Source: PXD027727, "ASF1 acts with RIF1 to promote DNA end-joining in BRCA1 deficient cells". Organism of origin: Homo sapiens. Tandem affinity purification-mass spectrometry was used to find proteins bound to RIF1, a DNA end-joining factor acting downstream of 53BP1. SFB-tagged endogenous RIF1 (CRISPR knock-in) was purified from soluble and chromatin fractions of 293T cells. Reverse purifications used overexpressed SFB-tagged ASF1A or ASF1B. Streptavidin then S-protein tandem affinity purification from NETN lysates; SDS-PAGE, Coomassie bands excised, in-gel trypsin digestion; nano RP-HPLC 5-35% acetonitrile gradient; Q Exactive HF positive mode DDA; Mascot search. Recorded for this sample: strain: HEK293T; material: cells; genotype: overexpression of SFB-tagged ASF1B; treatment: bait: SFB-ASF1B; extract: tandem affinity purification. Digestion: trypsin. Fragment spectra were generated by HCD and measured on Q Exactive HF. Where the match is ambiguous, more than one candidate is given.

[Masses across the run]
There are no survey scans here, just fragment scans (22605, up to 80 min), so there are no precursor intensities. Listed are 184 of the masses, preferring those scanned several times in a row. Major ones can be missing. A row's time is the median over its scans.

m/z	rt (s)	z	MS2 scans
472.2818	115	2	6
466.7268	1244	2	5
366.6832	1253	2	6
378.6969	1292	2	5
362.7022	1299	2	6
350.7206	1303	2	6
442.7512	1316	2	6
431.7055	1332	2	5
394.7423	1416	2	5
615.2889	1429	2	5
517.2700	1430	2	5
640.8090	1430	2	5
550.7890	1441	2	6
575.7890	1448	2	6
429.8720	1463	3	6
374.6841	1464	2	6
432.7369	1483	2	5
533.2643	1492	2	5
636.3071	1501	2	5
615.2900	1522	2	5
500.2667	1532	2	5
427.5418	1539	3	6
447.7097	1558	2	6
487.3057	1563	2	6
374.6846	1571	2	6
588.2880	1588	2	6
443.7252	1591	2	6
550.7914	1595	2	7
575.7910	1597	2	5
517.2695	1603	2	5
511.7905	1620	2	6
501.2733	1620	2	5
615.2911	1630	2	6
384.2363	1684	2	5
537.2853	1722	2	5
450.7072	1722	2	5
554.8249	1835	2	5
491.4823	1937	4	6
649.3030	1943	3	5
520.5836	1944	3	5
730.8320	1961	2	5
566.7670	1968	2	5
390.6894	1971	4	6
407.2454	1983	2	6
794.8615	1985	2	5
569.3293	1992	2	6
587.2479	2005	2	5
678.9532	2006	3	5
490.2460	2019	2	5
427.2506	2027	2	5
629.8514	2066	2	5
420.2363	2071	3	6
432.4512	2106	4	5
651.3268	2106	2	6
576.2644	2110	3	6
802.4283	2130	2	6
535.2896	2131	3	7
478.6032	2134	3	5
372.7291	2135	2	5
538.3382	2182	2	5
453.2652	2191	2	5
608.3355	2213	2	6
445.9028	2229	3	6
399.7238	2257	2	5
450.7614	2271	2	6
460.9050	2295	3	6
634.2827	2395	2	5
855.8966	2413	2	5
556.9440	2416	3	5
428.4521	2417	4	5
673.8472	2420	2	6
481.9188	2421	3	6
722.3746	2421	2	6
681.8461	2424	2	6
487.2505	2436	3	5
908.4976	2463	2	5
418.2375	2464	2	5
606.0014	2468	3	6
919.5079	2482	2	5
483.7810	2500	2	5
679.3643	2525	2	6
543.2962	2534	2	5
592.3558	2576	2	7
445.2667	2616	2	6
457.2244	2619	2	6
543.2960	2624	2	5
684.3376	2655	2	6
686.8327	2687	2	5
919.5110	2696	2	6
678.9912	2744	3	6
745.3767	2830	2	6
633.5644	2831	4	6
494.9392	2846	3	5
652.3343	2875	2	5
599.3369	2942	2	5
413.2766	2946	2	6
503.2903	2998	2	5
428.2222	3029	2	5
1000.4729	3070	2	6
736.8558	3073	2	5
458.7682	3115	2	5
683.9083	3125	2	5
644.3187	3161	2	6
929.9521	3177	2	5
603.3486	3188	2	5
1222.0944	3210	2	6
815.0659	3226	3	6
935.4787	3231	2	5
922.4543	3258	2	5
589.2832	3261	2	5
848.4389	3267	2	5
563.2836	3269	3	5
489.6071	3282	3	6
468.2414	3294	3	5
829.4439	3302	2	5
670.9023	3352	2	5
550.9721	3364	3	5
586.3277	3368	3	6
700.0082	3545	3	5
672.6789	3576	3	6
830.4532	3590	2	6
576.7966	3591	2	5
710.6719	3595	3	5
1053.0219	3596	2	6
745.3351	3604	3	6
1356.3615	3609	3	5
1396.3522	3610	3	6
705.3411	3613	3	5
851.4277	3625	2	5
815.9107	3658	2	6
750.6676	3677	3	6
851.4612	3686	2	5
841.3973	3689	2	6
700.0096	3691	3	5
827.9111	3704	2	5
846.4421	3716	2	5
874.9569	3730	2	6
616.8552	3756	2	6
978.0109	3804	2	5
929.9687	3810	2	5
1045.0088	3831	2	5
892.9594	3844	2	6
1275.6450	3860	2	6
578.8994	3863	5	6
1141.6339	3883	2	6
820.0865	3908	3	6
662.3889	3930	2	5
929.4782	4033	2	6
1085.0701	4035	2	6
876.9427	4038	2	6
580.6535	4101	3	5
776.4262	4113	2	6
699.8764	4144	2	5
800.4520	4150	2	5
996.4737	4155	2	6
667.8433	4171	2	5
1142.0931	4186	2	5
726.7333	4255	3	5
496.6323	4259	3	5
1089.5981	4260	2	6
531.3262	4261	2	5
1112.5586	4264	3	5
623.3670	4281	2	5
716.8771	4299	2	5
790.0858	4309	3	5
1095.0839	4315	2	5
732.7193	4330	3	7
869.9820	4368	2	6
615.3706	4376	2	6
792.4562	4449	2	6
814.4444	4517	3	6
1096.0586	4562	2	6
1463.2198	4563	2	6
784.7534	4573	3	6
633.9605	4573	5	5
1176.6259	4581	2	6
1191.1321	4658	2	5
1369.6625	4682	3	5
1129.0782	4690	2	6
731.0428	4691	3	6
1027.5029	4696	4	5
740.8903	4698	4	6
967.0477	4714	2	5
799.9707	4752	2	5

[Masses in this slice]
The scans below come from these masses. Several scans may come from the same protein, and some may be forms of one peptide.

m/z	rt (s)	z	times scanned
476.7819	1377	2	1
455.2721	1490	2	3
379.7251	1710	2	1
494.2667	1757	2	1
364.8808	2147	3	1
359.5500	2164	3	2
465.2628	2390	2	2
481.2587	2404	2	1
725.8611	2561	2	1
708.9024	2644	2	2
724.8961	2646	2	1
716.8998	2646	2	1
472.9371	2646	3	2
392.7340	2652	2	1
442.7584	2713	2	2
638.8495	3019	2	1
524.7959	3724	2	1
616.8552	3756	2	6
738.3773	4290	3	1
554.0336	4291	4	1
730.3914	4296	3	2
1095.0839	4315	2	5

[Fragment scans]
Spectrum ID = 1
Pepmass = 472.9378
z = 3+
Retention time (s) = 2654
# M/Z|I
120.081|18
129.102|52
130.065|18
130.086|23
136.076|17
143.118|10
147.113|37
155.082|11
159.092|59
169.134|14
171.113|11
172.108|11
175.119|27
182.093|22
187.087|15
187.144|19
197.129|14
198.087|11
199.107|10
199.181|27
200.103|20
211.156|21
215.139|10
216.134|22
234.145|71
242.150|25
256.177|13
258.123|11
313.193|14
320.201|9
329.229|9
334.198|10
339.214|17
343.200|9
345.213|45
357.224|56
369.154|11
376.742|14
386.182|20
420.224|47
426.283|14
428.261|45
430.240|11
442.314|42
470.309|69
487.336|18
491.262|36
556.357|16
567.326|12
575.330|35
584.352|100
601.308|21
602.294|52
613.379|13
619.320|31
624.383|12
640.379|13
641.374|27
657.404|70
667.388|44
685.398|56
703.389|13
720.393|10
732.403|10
Assigned peaks: 120.081 [b2-NH3²⁺], 129.102 [y1-H2O], 130.086 [y1-NH3], 147.113 [y1], 159.092 [W immonium], 172.108 [int. QA-CO], 187.144 [int. TL-CO], 197.129 [int. TL-H2O], 200.103 [int. QA], 215.139 [int. TL], 216.134 [y2-H2O], 234.145 [y2], 242.150 [int. LQ], 256.177 [b2], 258.123 [int. AW], 329.229 [a3], 334.198 [b6-H2O²⁺], 339.214 [b3-H2O], 343.200 [b6²⁺], 357.224 [b3], 386.182 [int. QAW], 420.224 [y3], 442.314 [a4], 470.309 [b4], 491.262 [y4], 556.357 [a5], 567.326 [b5-NH3], 584.352 [b5], 601.308 [y5-H2O], 602.294 [y5-NH3], 619.320 [y5], 657.404 [a6], 667.388 [b6-H2O], 685.398 [b6], 732.403 [y6]
Best candidate: RVTLNTLQAWSK
ID confidence: high
Protein: Chromatin assembly factor 1 subunit B (CHAF1B, Q13112)

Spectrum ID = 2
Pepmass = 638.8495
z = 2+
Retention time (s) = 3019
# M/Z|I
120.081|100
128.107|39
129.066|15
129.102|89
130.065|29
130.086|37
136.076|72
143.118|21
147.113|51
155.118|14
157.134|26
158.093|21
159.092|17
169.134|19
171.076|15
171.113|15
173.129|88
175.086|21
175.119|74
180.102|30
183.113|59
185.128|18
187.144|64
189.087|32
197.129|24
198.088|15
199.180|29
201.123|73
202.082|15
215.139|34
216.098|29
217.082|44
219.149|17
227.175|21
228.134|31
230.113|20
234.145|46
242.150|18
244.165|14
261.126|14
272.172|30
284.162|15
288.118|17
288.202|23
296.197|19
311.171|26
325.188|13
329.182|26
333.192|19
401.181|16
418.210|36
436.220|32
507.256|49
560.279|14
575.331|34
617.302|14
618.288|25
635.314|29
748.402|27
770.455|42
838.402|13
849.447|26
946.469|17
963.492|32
Assigned peaks: 129.102 [y1-H2O], 130.086 [y1-NH3], 147.113 [y1], 159.092 [W immonium], 173.129 [a2], 183.113 [b2-H2O], 201.123 [b2], 234.145 [y2], 296.197 [b3-H2O], 311.171 [int. TLN-H2O], 329.182 [int. TLN], 418.210 [y3-H2O], 436.220 [y3], 507.256 [y4], 617.302 [y5-H2O], 618.288 [y5-NH3], 635.314 [y5], 748.402 [y6], 849.447 [y7], 946.469 [y8-NH3], 963.492 [y8]
Best candidate: VTLNTLQAW[Oxidation]SK
ID confidence: fairly high
Protein: Chromatin assembly factor 1 subunit B (CHAF1B, Q13112)

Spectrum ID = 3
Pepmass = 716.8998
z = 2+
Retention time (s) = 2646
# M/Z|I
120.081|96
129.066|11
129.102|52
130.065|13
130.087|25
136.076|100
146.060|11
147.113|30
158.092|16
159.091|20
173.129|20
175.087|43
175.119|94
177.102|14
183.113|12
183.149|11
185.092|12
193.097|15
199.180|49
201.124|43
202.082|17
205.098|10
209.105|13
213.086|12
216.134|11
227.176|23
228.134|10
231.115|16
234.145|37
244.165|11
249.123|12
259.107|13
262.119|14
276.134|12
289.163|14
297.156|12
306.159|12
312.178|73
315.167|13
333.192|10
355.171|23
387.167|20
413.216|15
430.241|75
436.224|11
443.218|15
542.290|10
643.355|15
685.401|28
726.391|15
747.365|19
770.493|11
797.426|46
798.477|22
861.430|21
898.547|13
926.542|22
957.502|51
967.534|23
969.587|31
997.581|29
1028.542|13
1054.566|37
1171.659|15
Assigned peaks: 129.102 [y1-H2O], 130.087 [y1-NH3], 147.113 [y1], 159.091 [W immonium], 216.134 [y2-H2O], 234.145 [y2], 436.224 [y3], 685.401 [b6], 770.493 [a7], 798.477 [b7], 898.547 [a8], 926.542 [b8], 969.587 [a9], 997.581 [b9]
Best candidate: RVTLNTLQAW[Oxidation]SK
ID confidence: low
Protein: Chromatin assembly factor 1 subunit B (CHAF1B, Q13112), if the peptide is right

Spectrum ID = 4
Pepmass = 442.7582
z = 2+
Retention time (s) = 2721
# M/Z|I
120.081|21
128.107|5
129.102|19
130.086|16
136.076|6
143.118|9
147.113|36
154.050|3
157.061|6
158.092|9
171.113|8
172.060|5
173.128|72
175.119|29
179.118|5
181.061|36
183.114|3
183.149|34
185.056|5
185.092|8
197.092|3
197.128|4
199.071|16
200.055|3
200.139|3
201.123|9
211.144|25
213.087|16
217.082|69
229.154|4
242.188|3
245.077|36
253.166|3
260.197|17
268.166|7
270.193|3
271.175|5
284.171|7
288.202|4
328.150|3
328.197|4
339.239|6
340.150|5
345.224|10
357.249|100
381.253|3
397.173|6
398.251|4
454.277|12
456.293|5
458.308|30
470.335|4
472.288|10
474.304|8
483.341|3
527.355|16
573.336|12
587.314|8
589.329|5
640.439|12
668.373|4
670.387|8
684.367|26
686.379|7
Assigned peaks: 129.102 [y1-H2O], 130.086 [y1-NH3], 147.113 [y1], 217.082 [a2], 242.188 [y2-H2O], 245.077 [b2], 260.197 [y2], 268.166 [int. GIP], 339.239 [y3-H2O], 340.150 [b3-H2O], 357.249 [y3], 397.173 [b4-H2O], 470.335 [y4], 527.355 [y5], 640.439 [y6]
Best candidate: DELGIPLK
ID confidence: high
Protein: Chromatin assembly factor 1 subunit B (CHAF1B, Q13112)

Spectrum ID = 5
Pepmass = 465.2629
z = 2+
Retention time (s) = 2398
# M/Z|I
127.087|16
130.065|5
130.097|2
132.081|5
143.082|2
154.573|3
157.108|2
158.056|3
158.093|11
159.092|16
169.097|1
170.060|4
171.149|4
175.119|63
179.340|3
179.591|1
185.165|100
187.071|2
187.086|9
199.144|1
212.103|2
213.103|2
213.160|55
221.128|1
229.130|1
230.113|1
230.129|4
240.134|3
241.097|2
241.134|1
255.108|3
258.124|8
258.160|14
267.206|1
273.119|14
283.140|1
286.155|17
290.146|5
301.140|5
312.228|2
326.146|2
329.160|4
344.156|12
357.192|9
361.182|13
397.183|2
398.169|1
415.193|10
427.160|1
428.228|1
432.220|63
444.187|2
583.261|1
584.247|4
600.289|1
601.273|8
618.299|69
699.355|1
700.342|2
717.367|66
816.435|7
Assigned peaks: 143.082 [int. AA], 157.108 [y1-H2O], 158.093 [y1-NH3], 159.092 [W immonium], 171.149 [int. VV-CO], 175.119 [y1], 185.165 [a2], 187.071 [int. AD], 199.144 [int. VV], 213.160 [b2], 230.129 [int. WA-CO], 258.124 [int. WA], 258.160 [int. VW-CO], 273.119 [y2-NH3], 286.155 [int. VW], 290.146 [y2], 301.140 [y5-NH3²⁺], 312.228 [b3], 329.160 [int. WAA], 344.156 [y3-NH3], 357.192 [int. VWA], 361.182 [y3], 415.193 [y4-NH3], 428.228 [int. VWAA], 432.220 [y4], 444.187 [int. WAAD], 600.289 [y5-H2O], 601.273 [y5-NH3], 618.299 [y5], 699.355 [y6-H2O], 700.342 [y6-NH3], 717.367 [y6], 816.435 [y7]
Best candidate: LVVWAADR
ID confidence: high
Protein: Methylcrotonoyl-CoA carboxylase subunit alpha, mitochondrial (MCCC1, Q96RQ3)

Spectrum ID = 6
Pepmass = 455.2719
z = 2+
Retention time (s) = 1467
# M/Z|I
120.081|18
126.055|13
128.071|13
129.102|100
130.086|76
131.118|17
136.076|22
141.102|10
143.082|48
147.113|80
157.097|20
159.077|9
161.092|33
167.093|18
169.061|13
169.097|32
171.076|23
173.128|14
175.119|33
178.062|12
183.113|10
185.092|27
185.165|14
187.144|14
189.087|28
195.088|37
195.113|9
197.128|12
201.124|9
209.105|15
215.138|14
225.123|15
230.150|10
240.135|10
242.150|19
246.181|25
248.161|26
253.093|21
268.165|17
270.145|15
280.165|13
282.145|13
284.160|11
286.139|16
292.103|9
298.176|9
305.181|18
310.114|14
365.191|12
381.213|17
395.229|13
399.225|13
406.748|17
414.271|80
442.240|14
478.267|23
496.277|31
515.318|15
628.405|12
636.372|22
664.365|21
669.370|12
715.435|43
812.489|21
Assigned peaks: 129.102 [y1-H2O], 130.086 [y1-NH3], 147.113 [y1], 195.113 [b2], 246.181 [y2], 268.165 [int. PAV], 270.145 [int. TPA], 280.165 [int. PSI-H2O], 282.145 [b3], 298.176 [int. PSI], 395.229 [b4], 399.225 [int. PSIT], 406.748 [y8²⁺], 414.271 [y4], 478.267 [b5-H2O], 496.277 [b5], 515.318 [y5], 628.405 [y6], 636.372 [a7], 664.365 [b7], 715.435 [y7], 812.489 [y8]
Best candidate: PPSITPAVK
ID confidence: high
Protein: Chromatin assembly factor 1 subunit B (CHAF1B, Q13112)

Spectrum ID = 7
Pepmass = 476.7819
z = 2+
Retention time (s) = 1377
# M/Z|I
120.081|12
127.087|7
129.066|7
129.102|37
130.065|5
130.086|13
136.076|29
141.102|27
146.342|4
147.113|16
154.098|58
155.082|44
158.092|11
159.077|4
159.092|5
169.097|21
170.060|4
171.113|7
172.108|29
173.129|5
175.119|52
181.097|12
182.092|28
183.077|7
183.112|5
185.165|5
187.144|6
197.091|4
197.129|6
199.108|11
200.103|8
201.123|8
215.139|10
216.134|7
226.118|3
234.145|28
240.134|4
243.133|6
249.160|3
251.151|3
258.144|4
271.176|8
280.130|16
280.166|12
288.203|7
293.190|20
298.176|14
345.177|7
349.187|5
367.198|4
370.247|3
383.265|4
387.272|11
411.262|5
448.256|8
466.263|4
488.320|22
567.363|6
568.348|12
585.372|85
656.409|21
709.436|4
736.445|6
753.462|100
Assigned peaks: 141.102 [int. AP-CO], 158.092 [y1-NH3], 169.097 [int. AP], 171.113 [int. PT-CO], 172.108 [a2], 173.129 [int. TV-CO], 175.119 [y1], 181.097 [int. PT-H2O], 182.092 [b2-H2O], 183.077 [b2-NH3], 183.112 [int. TV-H2O], 199.108 [int. PT], 200.103 [b2], 201.123 [int. TV], 240.134 [int. APA], 271.176 [y2-NH3], 280.130 [b3-NH3], 280.166 [int. PTV-H2O], 288.203 [y2], 293.190 [y5²⁺], 298.176 [int. PTV], 367.198 [int. PAPT], 370.247 [y3-NH3], 387.272 [y3], 411.262 [int. PTVI], 466.263 [int. PAPTV], 488.320 [y4], 567.363 [y5-H2O], 568.348 [y5-NH3], 585.372 [y5], 656.409 [y6], 753.462 [y7]
Best candidate: QAPAPTVIR
ID confidence: high
Protein: Chromatin assembly factor 1 subunit B (CHAF1B, Q13112)

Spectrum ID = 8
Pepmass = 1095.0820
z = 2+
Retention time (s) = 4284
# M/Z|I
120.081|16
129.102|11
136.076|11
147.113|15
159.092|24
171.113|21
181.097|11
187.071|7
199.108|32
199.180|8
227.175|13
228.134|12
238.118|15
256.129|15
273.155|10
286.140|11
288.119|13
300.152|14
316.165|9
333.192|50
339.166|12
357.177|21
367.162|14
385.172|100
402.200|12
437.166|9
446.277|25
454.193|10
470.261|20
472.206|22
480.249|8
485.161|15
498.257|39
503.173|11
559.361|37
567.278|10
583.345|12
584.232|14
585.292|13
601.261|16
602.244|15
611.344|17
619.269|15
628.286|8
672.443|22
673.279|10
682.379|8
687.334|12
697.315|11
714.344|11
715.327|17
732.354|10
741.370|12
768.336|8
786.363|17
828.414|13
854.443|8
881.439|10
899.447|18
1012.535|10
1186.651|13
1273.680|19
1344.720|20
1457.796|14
Assigned peaks: 120.081 [F immonium], 129.102 [y1-H2O], 147.113 [y1], 159.092 [W immonium], 238.118 [int. PTG-H2O], 256.129 [int. PTG], 286.140 [int. SPT], 288.119 [int. TGE], 316.165 [y2-NH3], 333.192 [y2], 385.172 [int. PTGE], 446.277 [y3], 498.257 [int. PTGEI], 559.361 [y4], 601.261 [b6-H2O], 611.344 [int. PTGEIL], 619.269 [b6], 672.443 [y5], 714.344 [b7-H2O], 732.354 [b7], 1012.535 [y20-H2O²⁺], 1186.651 [y11], 1273.680 [y12], 1344.720 [y13], 1457.796 [y14]
Best candidate: FSPTGEILASGGDDAVILLWK
ID confidence: high
Protein: Chromatin assembly factor 1 subunit B (CHAF1B, Q13112)

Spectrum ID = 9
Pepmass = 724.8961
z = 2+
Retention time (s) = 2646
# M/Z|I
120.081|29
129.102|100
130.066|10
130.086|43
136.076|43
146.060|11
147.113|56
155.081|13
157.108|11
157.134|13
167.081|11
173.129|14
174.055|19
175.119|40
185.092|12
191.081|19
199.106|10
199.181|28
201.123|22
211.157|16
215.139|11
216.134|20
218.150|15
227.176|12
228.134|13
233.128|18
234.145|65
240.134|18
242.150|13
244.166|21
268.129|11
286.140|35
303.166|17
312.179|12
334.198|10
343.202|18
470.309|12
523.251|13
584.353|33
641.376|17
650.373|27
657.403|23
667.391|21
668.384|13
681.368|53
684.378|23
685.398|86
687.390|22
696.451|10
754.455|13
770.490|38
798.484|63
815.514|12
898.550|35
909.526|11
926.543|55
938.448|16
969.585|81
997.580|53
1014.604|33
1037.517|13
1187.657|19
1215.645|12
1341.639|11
Relative to scan 1, this peptide measures about 31.99 Da heavier. The peaks in common include that scan's b4, b5, b6, b6²⁺, y1 and y2. Shifted by that mass: scan 1's y4 to 523.251.
Assigned peaks: 129.102 [y1-H2O], 130.086 [y1-NH3], 147.113 [y1], 216.134 [y2-H2O], 234.145 [y2], 334.198 [b6-H2O²⁺], 343.202 [b6²⁺], 470.309 [b4], 523.251 [y4], 584.353 [b5], 657.403 [a6], 667.391 [b6-H2O], 685.398 [b6], 770.490 [a7], 798.484 [b7], 898.550 [a8], 926.543 [b8], 969.585 [a9], 997.580 [b9], 1187.657 [a10], 1215.645 [b10]
Best candidate: RVTLNTLQAW[Dioxidation]SK
ID confidence: fairly high
Protein: Chromatin assembly factor 1 subunit B (CHAF1B, Q13112)

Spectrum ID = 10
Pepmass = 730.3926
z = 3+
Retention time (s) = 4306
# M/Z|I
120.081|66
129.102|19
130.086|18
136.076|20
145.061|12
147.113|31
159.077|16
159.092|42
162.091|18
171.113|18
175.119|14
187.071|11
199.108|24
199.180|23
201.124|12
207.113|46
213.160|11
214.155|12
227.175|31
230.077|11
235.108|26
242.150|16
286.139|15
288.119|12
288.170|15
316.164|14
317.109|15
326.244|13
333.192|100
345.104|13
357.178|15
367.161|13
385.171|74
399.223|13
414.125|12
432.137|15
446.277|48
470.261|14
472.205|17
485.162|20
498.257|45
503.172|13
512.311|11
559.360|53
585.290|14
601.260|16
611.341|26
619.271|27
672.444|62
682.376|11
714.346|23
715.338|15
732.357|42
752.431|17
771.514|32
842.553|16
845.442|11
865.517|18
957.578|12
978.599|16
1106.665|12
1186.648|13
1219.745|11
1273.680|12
The same neutral mass as scan 8, at another charge and at about the same time. Recurring here: scan 8's b7, y1, y2, y3, y4, y5, y11 and y12.
Assigned peaks: 120.081 [F immonium], 129.102 [y1-H2O], 130.086 [y1-NH3], 145.061 [int. SG], 147.113 [y1], 159.077 [int. TG], 159.092 [W immonium], 171.113 [int. AV], 187.071 [int. GE], 199.108 [int. PT], 199.180 [int. IL-CO], 207.113 [a2], 213.160 [int. VI], 227.175 [int. IL], 230.077 [int. GGD], 235.108 [b2], 286.139 [int. SPT], 288.119 [int. TGE], 316.164 [y2-NH3], 317.109 [int. SGGD], 326.244 [int. VIL], 333.192 [y2], 345.104 [int. GGDD], 385.171 [int. PTGE], 399.223 [int. DAVI], 446.277 [y3], 498.257 [int. PTGEI], 559.360 [y4], 601.260 [b6-H2O], 611.341 [int. PTGEIL], 619.271 [b6], 672.444 [y5], 714.346 [b7-H2O], 732.357 [b7], 771.514 [y6], 842.553 [y7], 845.442 [b8], 957.578 [y8], 1186.648 [y11], 1273.680 [y12]
Best candidate: FSPTGEILASGGDDAVILLWK
ID confidence: high
Protein: Chromatin assembly factor 1 subunit B (CHAF1B, Q13112)

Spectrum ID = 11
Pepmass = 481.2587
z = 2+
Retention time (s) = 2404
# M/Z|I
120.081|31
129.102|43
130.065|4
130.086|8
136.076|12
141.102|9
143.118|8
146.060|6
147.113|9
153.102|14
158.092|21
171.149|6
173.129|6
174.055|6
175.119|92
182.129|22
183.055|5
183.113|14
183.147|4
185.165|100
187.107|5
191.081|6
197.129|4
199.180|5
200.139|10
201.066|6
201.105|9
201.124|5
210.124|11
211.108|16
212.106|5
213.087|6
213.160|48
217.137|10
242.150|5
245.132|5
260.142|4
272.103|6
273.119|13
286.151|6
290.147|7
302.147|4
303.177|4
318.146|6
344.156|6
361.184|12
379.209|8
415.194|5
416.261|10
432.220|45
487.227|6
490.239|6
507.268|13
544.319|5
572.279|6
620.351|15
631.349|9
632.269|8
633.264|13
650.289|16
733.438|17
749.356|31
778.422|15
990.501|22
Against scan 5, the neutral mass is about 31.99 Da heavier. Recurring here: scan 5's b2, y1, y2, y3 and y4. Shifted by that mass: scan 5's y5 to 650.289, y6 to 749.356.
Assigned peaks: 158.092 [y1-NH3], 175.119 [y1], 185.165 [a2], 213.160 [b2], 273.119 [y2-NH3], 290.147 [y2], 318.146 [int. VW[Dioxidation]], 344.156 [y3-NH3], 361.184 [y3], 415.194 [y4-NH3], 432.220 [y4], 633.264 [y5-NH3], 650.289 [y5], 749.356 [y6]
Best candidate: LVVW[Dioxidation]AADR
ID confidence: fairly high
Protein: Methylcrotonoyl-CoA carboxylase subunit alpha, mitochondrial (MCCC1, Q96RQ3)

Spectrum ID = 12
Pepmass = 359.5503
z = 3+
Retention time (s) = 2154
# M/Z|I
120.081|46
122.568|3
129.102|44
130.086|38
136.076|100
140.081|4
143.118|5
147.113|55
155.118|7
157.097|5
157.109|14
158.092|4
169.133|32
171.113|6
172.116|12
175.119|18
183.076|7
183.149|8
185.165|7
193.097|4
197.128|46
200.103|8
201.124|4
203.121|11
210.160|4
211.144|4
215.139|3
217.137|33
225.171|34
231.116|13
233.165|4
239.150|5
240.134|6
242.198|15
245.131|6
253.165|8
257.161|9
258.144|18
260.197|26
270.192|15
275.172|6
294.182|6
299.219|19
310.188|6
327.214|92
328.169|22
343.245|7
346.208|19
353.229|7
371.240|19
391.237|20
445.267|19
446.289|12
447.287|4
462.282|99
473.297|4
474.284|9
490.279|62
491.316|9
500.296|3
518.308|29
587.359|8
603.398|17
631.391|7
Assigned peaks: 129.102 [y1-H2O], 130.086 [y1-NH3], 136.076 [Y immonium], 147.113 [y1], 242.198 [a2], 253.165 [b2-NH3], 260.197 [y2], 270.192 [b2], 294.182 [y5²⁺], 299.219 [a3], 310.188 [b3-NH3], 327.214 [b3], 328.169 [int. PVM], 391.237 [y3], 462.282 [a4], 490.279 [b4], 587.359 [y5]
Best candidate: RIGYPVMIK
ID confidence: high
Protein: Methylcrotonoyl-CoA carboxylase subunit alpha, mitochondrial (MCCC1, Q96RQ3)
Looks chimeric with: RLTFLVAQK (3+), giving 275.172 [y2], 346.208 [y3], 371.240 [b3], 518.308 [b4], 631.391 [b5]

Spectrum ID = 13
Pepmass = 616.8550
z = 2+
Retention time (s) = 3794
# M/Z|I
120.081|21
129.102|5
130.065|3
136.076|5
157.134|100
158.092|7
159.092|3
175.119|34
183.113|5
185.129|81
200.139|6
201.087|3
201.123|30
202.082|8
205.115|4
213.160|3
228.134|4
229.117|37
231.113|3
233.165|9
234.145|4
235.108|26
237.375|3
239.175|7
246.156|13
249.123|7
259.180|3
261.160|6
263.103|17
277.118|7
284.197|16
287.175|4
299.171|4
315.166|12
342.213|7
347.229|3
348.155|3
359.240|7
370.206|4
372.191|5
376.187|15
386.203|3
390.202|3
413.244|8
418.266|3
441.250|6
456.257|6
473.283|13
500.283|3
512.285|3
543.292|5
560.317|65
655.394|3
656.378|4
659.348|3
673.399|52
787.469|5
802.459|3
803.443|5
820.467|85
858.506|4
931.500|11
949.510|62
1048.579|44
Assigned peaks: 120.081 [F immonium], 157.134 [a2], 158.092 [y1-NH3], 175.119 [y1], 183.113 [int. LS-H2O], 185.129 [b2], 200.139 [int. NL-CO], 201.123 [int. LS], 202.082 [int. SN], 213.160 [int. IV], 228.134 [int. NL], 229.117 [int. VE], 233.165 [int. FL-CO], 246.156 [y2], 249.123 [int. EF-CO], 261.160 [int. FL], 277.118 [int. EF], 284.197 [b3], 299.171 [int. NLA], 315.166 [int. LSN], 342.213 [y3-NH3], 359.240 [y3], 372.191 [int. EFL-H2O], 386.203 [int. SNLA], 390.202 [int. EFL], 413.244 [b4], 456.257 [y4-NH3], 473.283 [y4], 543.292 [y5-NH3], 656.378 [y6-NH3], 802.459 [y7-H2O], 803.443 [y7-NH3], 820.467 [y7], 931.500 [y8-H2O], 949.510 [y8], 1048.579 [y9]
Best candidate: AIVEFLSNLAR
ID confidence: high
Protein: Chromatin assembly factor 1 subunit B (CHAF1B, Q13112)
Looks chimeric with: DFLAGGIAAAISK (2+), giving 234.145 [y2], 263.103 [b2], 347.229 [y3], 376.187 [b3], 418.266 [y4], 787.469 [y9], 858.506 [y10]

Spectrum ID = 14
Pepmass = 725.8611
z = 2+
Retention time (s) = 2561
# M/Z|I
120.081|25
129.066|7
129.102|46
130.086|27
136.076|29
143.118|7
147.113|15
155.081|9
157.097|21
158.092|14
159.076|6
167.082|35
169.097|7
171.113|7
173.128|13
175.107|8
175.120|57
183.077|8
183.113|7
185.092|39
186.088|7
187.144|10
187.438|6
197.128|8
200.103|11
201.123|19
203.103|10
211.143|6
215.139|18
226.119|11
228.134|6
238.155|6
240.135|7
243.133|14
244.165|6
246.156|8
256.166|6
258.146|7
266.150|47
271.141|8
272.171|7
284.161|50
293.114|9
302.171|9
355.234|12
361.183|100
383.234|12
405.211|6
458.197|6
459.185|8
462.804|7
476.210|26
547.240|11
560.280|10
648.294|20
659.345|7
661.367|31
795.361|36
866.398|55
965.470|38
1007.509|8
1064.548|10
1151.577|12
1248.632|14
Assigned peaks: 120.081 [F immonium], 143.118 [int. VA-CO], 158.092 [y1-NH3], 171.113 [int. VA], 175.107 [a2], 175.120 [y1], 185.092 [b2-H2O], 203.103 [b2], 266.150 [int. PSV-H2O], 284.161 [int. PSV], 361.183 [y3], 458.197 [y4-H2O], 459.185 [y4-NH3], 476.210 [y4], 547.240 [y5], 648.294 [y6], 795.361 [y7], 866.398 [y8], 965.470 [y9], 1064.548 [y10], 1151.577 [y11], 1248.632 [y12]
Best candidate: TTPSVVAFTADGER
ID confidence: high
Protein: Stress-70 protein, mitochondrial (HSPA9, P38646)

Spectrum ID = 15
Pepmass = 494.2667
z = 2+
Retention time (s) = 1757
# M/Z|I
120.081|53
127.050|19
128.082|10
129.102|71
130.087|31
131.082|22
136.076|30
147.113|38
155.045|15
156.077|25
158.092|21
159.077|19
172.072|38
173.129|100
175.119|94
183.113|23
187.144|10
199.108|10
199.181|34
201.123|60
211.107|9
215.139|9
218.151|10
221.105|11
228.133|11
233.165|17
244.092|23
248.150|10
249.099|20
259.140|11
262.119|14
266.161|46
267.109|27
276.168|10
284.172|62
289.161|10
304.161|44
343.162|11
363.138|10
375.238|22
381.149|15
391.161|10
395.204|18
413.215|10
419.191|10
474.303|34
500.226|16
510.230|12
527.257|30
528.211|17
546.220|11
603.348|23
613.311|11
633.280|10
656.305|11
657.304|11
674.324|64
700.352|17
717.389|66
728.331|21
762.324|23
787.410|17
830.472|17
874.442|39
Assigned peaks: 120.081 [F immonium], 129.102 [y1-H2O], 130.087 [y1-NH3], 147.113 [y1], 173.129 [a2], 183.113 [b2-H2O], 201.123 [b2], 266.161 [y2-H2O], 284.172 [y2], 381.149 [int. NEH], 391.161 [int. FNE], 395.204 [y3-H2O], 413.215 [y3], 510.230 [y4-NH3], 527.257 [y4], 657.304 [y5-NH3], 674.324 [y5], 787.410 [y6], 874.442 [y7]
Best candidate: ISIFNEHK
ID confidence: high
Protein: Chromatin assembly factor 1 subunit B (CHAF1B, Q13112)
Looks chimeric with: SAINEVVTR (2+), giving 159.077 [b2], 175.119 [y1], 276.168 [y2], 375.238 [y3], 474.303 [y4], 603.348 [y5], 717.389 [y6], 830.472 [y7]

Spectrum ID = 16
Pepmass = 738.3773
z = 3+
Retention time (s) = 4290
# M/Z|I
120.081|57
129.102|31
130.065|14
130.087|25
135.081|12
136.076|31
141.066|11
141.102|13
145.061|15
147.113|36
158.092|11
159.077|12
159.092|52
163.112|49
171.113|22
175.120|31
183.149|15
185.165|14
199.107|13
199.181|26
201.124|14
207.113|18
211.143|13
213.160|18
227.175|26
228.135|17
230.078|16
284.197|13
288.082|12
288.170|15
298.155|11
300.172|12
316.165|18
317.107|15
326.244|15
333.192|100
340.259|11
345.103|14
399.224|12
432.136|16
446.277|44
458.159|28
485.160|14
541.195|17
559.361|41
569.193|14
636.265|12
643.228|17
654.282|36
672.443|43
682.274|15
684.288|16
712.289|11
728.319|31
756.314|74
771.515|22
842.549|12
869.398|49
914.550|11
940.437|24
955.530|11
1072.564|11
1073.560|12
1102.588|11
Compared with scan 10, the neutral mass is about 23.95 Da heavier. Shared peaks include that scan's y1, y2, y3, y4, y5, y6 and y7. Moved by the same mass: that scan's b6 to 643.228, b7 to 756.314, b8 to 869.398.
Assigned peaks: 120.081 [F immonium], 129.102 [y1-H2O], 130.087 [y1-NH3], 141.066 [int. TG-H2O], 145.061 [int. SG], 147.113 [y1], 159.077 [int. TG], 159.092 [W immonium], 171.113 [int. AV], 185.165 [int. VI-CO], 199.107 [int. PT], 199.181 [int. IL-CO], 207.113 [a2], 213.160 [int. VI], 227.175 [int. IL], 230.078 [int. GGD], 284.197 [int. AVI], 288.082 [int. GDD], 300.172 [int. LW], 316.165 [y2-NH3], 317.107 [int. SGGD], 326.244 [int. VIL], 333.192 [y2], 340.259 [int. ILL], 345.103 [int. GGDD], 399.224 [int. DAVI], 446.277 [y3], 559.361 [y4], 643.228 [b6], 672.443 [y5], 728.319 [a7], 756.314 [b7], 771.515 [y6], 842.549 [y7], 869.398 [b8], 940.437 [b9]
Best candidate: FSPTGEILASGGDDAVILLWK and an aluminium ion in place of three protons (+23.958 Da), position not fixed by the fragments
ID confidence: fairly high
Protein: Chromatin assembly factor 1 subunit B (CHAF1B, Q13112)

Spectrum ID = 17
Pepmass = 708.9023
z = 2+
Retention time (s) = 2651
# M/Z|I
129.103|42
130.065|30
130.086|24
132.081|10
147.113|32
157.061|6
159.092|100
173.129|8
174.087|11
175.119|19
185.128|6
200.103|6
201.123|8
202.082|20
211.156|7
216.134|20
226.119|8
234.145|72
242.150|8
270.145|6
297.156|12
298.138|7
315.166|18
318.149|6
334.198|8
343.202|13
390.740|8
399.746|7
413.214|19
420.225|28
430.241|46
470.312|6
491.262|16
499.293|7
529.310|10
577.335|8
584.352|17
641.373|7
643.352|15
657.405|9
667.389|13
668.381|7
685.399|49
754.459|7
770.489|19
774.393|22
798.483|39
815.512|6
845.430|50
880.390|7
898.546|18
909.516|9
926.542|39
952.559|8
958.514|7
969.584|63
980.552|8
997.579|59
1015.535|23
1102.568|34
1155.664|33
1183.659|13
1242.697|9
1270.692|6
Same neutral mass as scan 1, at another charge and at about the same time. Shared peaks include that scan's b4, b5, b6, b6²⁺, y1, y2, y3 and y4.
Assigned peaks: 129.103 [y1-H2O], 130.086 [y1-NH3], 147.113 [y1], 159.092 [W immonium], 173.129 [int. VT-CO], 200.103 [int. QA], 201.123 [int. VT], 216.134 [y2-H2O], 234.145 [y2], 242.150 [int. LQ], 334.198 [b6-H2O²⁺], 343.202 [b6²⁺], 390.740 [b7-H2O²⁺], 399.746 [b7²⁺], 420.225 [y3], 470.312 [b4], 491.262 [y4], 499.293 [b9²⁺], 584.352 [b5], 657.405 [a6], 667.389 [b6-H2O], 685.399 [b6], 770.489 [a7], 798.483 [b7], 898.546 [a8], 909.516 [b8-NH3], 926.542 [b8], 969.584 [a9], 980.552 [b9-NH3], 997.579 [b9], 1155.664 [a10], 1183.659 [b10], 1242.697 [a11], 1270.692 [b11]
Best candidate: RVTLNTLQAWSK
ID confidence: high
Protein: Chromatin assembly factor 1 subunit B (CHAF1B, Q13112)
Looks chimeric with: NSLSGIAMNVPASR (2+), giving 175.119 [y1], 202.082 [b2], 315.166 [b3], 430.241 [y4], 529.310 [y5], 643.352 [y6], 774.393 [y7], 845.430 [y8], 958.514 [y9], 1015.535 [y10], 1102.568 [y11]

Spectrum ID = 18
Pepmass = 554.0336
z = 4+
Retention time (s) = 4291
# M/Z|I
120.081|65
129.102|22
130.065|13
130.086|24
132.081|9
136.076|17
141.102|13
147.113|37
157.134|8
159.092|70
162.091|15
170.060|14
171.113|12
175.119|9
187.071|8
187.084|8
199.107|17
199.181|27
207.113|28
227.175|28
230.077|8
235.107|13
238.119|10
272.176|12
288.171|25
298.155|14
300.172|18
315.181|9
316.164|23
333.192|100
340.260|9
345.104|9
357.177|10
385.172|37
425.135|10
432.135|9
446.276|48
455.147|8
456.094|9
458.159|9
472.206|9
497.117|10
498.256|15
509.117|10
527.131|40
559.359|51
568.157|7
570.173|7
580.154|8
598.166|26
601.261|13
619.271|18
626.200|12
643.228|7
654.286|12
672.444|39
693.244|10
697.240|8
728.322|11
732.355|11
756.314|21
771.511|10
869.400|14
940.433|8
The same neutral mass as scan 16, in a different charge state and at about the same time. Shared peaks include scan 16's b8, b9, y1, y2, y3, y4, y5 and y6.
Assigned peaks: 120.081 [F immonium], 129.102 [y1-H2O], 130.086 [y1-NH3], 147.113 [y1], 159.092 [W immonium], 171.113 [int. AV], 187.071 [int. DA], 199.107 [int. PT], 199.181 [int. IL-CO], 207.113 [a2], 227.175 [int. IL], 230.077 [int. GGD], 235.107 [b2], 272.176 [int. LW-CO], 300.172 [int. LW], 315.181 [y2-H2O], 316.164 [y2-NH3], 333.192 [y2], 340.260 [int. ILL], 345.104 [int. GGDD], 446.276 [y3], 559.359 [y4], 643.228 [b6], 672.444 [y5], 728.322 [a7], 756.314 [b7], 771.511 [y6], 869.400 [b8], 940.433 [b9]
Best candidate: FSPTGEILASGGDDAVILLWK and an aluminium ion in place of three protons (+23.958 Da), position not fixed by the fragments
ID confidence: fairly high
Protein: Chromatin assembly factor 1 subunit B (CHAF1B, Q13112)

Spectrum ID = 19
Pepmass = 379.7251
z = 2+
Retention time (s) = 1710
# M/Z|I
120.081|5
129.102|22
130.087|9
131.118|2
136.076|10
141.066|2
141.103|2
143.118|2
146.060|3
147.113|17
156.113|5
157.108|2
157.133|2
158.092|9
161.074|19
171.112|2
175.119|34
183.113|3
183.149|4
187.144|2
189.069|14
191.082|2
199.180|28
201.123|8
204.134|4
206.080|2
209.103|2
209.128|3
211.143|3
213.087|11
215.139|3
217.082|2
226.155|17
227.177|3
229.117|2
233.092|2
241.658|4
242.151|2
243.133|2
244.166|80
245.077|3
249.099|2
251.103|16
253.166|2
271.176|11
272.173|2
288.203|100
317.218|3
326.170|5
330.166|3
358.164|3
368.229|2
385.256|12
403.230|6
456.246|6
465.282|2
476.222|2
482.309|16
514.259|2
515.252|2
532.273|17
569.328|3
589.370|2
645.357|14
Assigned peaks: none made
Best candidate: not identified

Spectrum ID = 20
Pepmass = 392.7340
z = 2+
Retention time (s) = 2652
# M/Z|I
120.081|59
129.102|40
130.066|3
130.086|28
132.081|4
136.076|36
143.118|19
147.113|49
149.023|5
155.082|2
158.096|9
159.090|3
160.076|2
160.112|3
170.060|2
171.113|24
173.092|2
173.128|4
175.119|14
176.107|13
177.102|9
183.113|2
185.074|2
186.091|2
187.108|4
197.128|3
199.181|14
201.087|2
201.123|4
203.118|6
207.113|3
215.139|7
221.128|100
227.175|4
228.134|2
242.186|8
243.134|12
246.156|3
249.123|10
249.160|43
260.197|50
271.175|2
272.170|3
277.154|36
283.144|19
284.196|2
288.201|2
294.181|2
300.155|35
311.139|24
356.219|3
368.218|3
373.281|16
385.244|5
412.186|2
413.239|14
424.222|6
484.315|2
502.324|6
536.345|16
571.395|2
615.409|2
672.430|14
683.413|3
Assigned peaks: 129.102 [y1-H2O], 130.086 [y1-NH3], 147.113 [y1], 242.186 [y2-H2O], 260.197 [y2], 300.155 [int. GEL], 356.219 [int. ELL], 373.281 [y3], 412.186 [b5], 413.239 [int. GELL], 484.315 [y4-H2O], 502.324 [y4]
Best candidate: GAPGELLK
ID confidence: high
Protein: Homeobox protein Hox-B9 (HOXB9, P17482)

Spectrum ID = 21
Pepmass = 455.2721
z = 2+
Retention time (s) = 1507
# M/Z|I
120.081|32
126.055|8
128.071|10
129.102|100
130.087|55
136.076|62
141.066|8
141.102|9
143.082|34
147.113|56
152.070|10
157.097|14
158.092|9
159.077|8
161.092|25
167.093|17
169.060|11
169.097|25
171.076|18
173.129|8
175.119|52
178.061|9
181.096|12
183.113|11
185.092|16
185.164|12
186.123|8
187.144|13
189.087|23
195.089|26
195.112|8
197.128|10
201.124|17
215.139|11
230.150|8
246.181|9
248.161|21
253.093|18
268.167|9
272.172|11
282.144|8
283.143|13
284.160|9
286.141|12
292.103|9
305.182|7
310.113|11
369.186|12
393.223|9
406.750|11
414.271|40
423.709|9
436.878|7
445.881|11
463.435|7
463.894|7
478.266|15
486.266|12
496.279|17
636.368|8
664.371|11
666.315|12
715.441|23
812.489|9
Same precursor as scan 6. The peaks in common include that scan's b5, b7, y1, y2, y4, y7, y8 and y8²⁺.
Assigned peaks: 129.102 [y1-H2O], 130.087 [y1-NH3], 147.113 [y1], 195.112 [b2], 246.181 [y2], 268.167 [int. PAV], 282.144 [b3], 406.750 [y8²⁺], 414.271 [y4], 478.266 [b5-H2O], 496.279 [b5], 636.368 [a7], 664.371 [b7], 715.441 [y7], 812.489 [y8]
Best candidate: PPSITPAVK
ID confidence: high
Protein: Chromatin assembly factor 1 subunit B (CHAF1B, Q13112)

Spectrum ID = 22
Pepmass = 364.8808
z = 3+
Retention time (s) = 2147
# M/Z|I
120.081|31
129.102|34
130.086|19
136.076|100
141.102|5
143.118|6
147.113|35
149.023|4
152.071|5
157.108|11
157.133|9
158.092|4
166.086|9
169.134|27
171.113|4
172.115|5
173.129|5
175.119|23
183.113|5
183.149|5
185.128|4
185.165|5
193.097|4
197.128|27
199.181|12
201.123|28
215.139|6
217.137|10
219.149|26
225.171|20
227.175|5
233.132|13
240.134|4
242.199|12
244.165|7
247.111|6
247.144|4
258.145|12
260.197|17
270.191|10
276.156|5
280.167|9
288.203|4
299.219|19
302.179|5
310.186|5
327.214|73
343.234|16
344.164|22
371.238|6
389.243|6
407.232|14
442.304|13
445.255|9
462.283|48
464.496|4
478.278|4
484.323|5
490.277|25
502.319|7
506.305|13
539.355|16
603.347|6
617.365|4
Relative to scan 12, this peptide measures about 15.99 Da heavier. Shared peaks include scan 12's b2, b3, b4, y1 and y2. Shifted by that mass, divided by the ion's charge: that scan's y3 to 407.232, y5 to 603.347, y5²⁺ to 302.179.
Assigned peaks: 129.102 [y1-H2O], 130.086 [y1-NH3], 136.076 [Y immonium], 147.113 [y1], 242.199 [a2], 260.197 [y2], 270.191 [b2], 299.219 [a3], 302.179 [y5²⁺], 310.186 [b3-NH3], 327.214 [b3], 343.234 [y3-CH4SO], 344.164 [int. PVM[Oxidation]], 407.232 [y3], 442.304 [y4-CH4SO], 462.283 [a4], 490.277 [b4], 506.305 [y4], 539.355 [y5-CH4SO], 603.347 [y5]
Best candidate: RIGYPVM[Oxidation]IK
ID confidence: high
Protein: Methylcrotonoyl-CoA carboxylase subunit alpha, mitochondrial (MCCC1, Q96RQ3)

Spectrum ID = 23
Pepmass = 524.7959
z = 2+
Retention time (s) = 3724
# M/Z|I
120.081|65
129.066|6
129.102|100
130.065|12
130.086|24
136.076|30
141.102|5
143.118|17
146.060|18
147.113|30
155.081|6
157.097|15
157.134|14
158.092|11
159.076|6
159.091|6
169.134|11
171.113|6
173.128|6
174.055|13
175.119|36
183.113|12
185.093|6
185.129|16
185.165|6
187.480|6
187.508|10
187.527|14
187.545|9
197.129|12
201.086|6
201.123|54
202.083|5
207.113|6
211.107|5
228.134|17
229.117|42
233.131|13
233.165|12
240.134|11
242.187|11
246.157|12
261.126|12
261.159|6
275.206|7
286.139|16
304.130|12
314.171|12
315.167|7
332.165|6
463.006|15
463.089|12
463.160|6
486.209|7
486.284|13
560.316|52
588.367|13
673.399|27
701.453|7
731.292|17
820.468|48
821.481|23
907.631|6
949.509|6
Compared with scan 13, the neutral mass is about 184.12 Da lighter. Recurring here: that scan's y1, y2, y7 and y8.
Assigned peaks: 120.081 [F immonium], 158.092 [y1-NH3], 175.119 [y1], 201.123 [a2], 211.107 [b2-H2O], 229.117 [b2], 246.157 [y2], 315.167 [int. LSN], 560.316 [y5], 673.399 [y6], 820.468 [y7], 949.509 [y8]
Best candidate: VEFLSNLAR
ID confidence: high
Protein: Chromatin assembly factor 1 subunit B (CHAF1B, Q13112)

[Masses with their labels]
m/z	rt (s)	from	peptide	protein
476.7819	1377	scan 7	QAPAPTVIR	CHAF1B
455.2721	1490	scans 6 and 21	PPSITPAVK	CHAF1B
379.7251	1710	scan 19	not assigned	-
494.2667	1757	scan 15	ISIFNEHK	CHAF1B
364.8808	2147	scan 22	RIGYPVM[Oxidation]IK	MCCC1
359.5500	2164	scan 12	RIGYPVMIK	MCCC1
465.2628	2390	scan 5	LVVWAADR	MCCC1
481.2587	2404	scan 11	LVVW[Dioxidation]AADR	MCCC1
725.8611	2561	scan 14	TTPSVVAFTADGER	HSPA9
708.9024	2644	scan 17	RVTLNTLQAWSK	CHAF1B
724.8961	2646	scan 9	RVTLNTLQAW[Dioxidation]SK	CHAF1B
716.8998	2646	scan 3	RVTLNTLQAW[Oxidation]SK (only a guess)	CHAF1B, if the peptide is right
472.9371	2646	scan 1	RVTLNTLQAWSK	CHAF1B
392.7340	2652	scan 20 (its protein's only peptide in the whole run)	GAPGELLK	HOXB9 (rests on one peptide)
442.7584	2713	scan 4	DELGIPLK	CHAF1B
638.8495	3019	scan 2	VTLNTLQAW[Oxidation]SK	CHAF1B
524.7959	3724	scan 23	VEFLSNLAR	CHAF1B
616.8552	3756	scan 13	AIVEFLSNLAR	CHAF1B
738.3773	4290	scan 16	FSPTGEILASGGDDAVILLWK with an aluminium ion in place of three protons (+23.958 Da); the site is not settled	CHAF1B
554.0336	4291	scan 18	FSPTGEILASGGDDAVILLWK and an aluminium ion in place of three protons (+23.958 Da), position not fixed by the fragments	CHAF1B
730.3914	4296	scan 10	FSPTGEILASGGDDAVILLWK	CHAF1B
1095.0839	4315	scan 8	FSPTGEILASGGDDAVILLWK	CHAF1B

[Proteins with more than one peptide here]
- Scans 1, 2, 4, 6, 7, 8, 9, 10, 13, 15, 16, 17, 18, 21 and 23: 9 peptides of Chromatin assembly factor 1 subunit B (CHAF1B, Q13112). These scans cover residues 54-64, 74-94, 164-171, 378-385, 439-447, 449-457 and 483-494 of its 559 residues. Scan 3 may belong here too.
- Scans 5, 11, 12 and 22: 2 peptides of Methylcrotonoyl-CoA carboxylase subunit alpha, mitochondrial (MCCC1, Q96RQ3). These scans cover residues 197-205 and 437-444 of its 725 residues.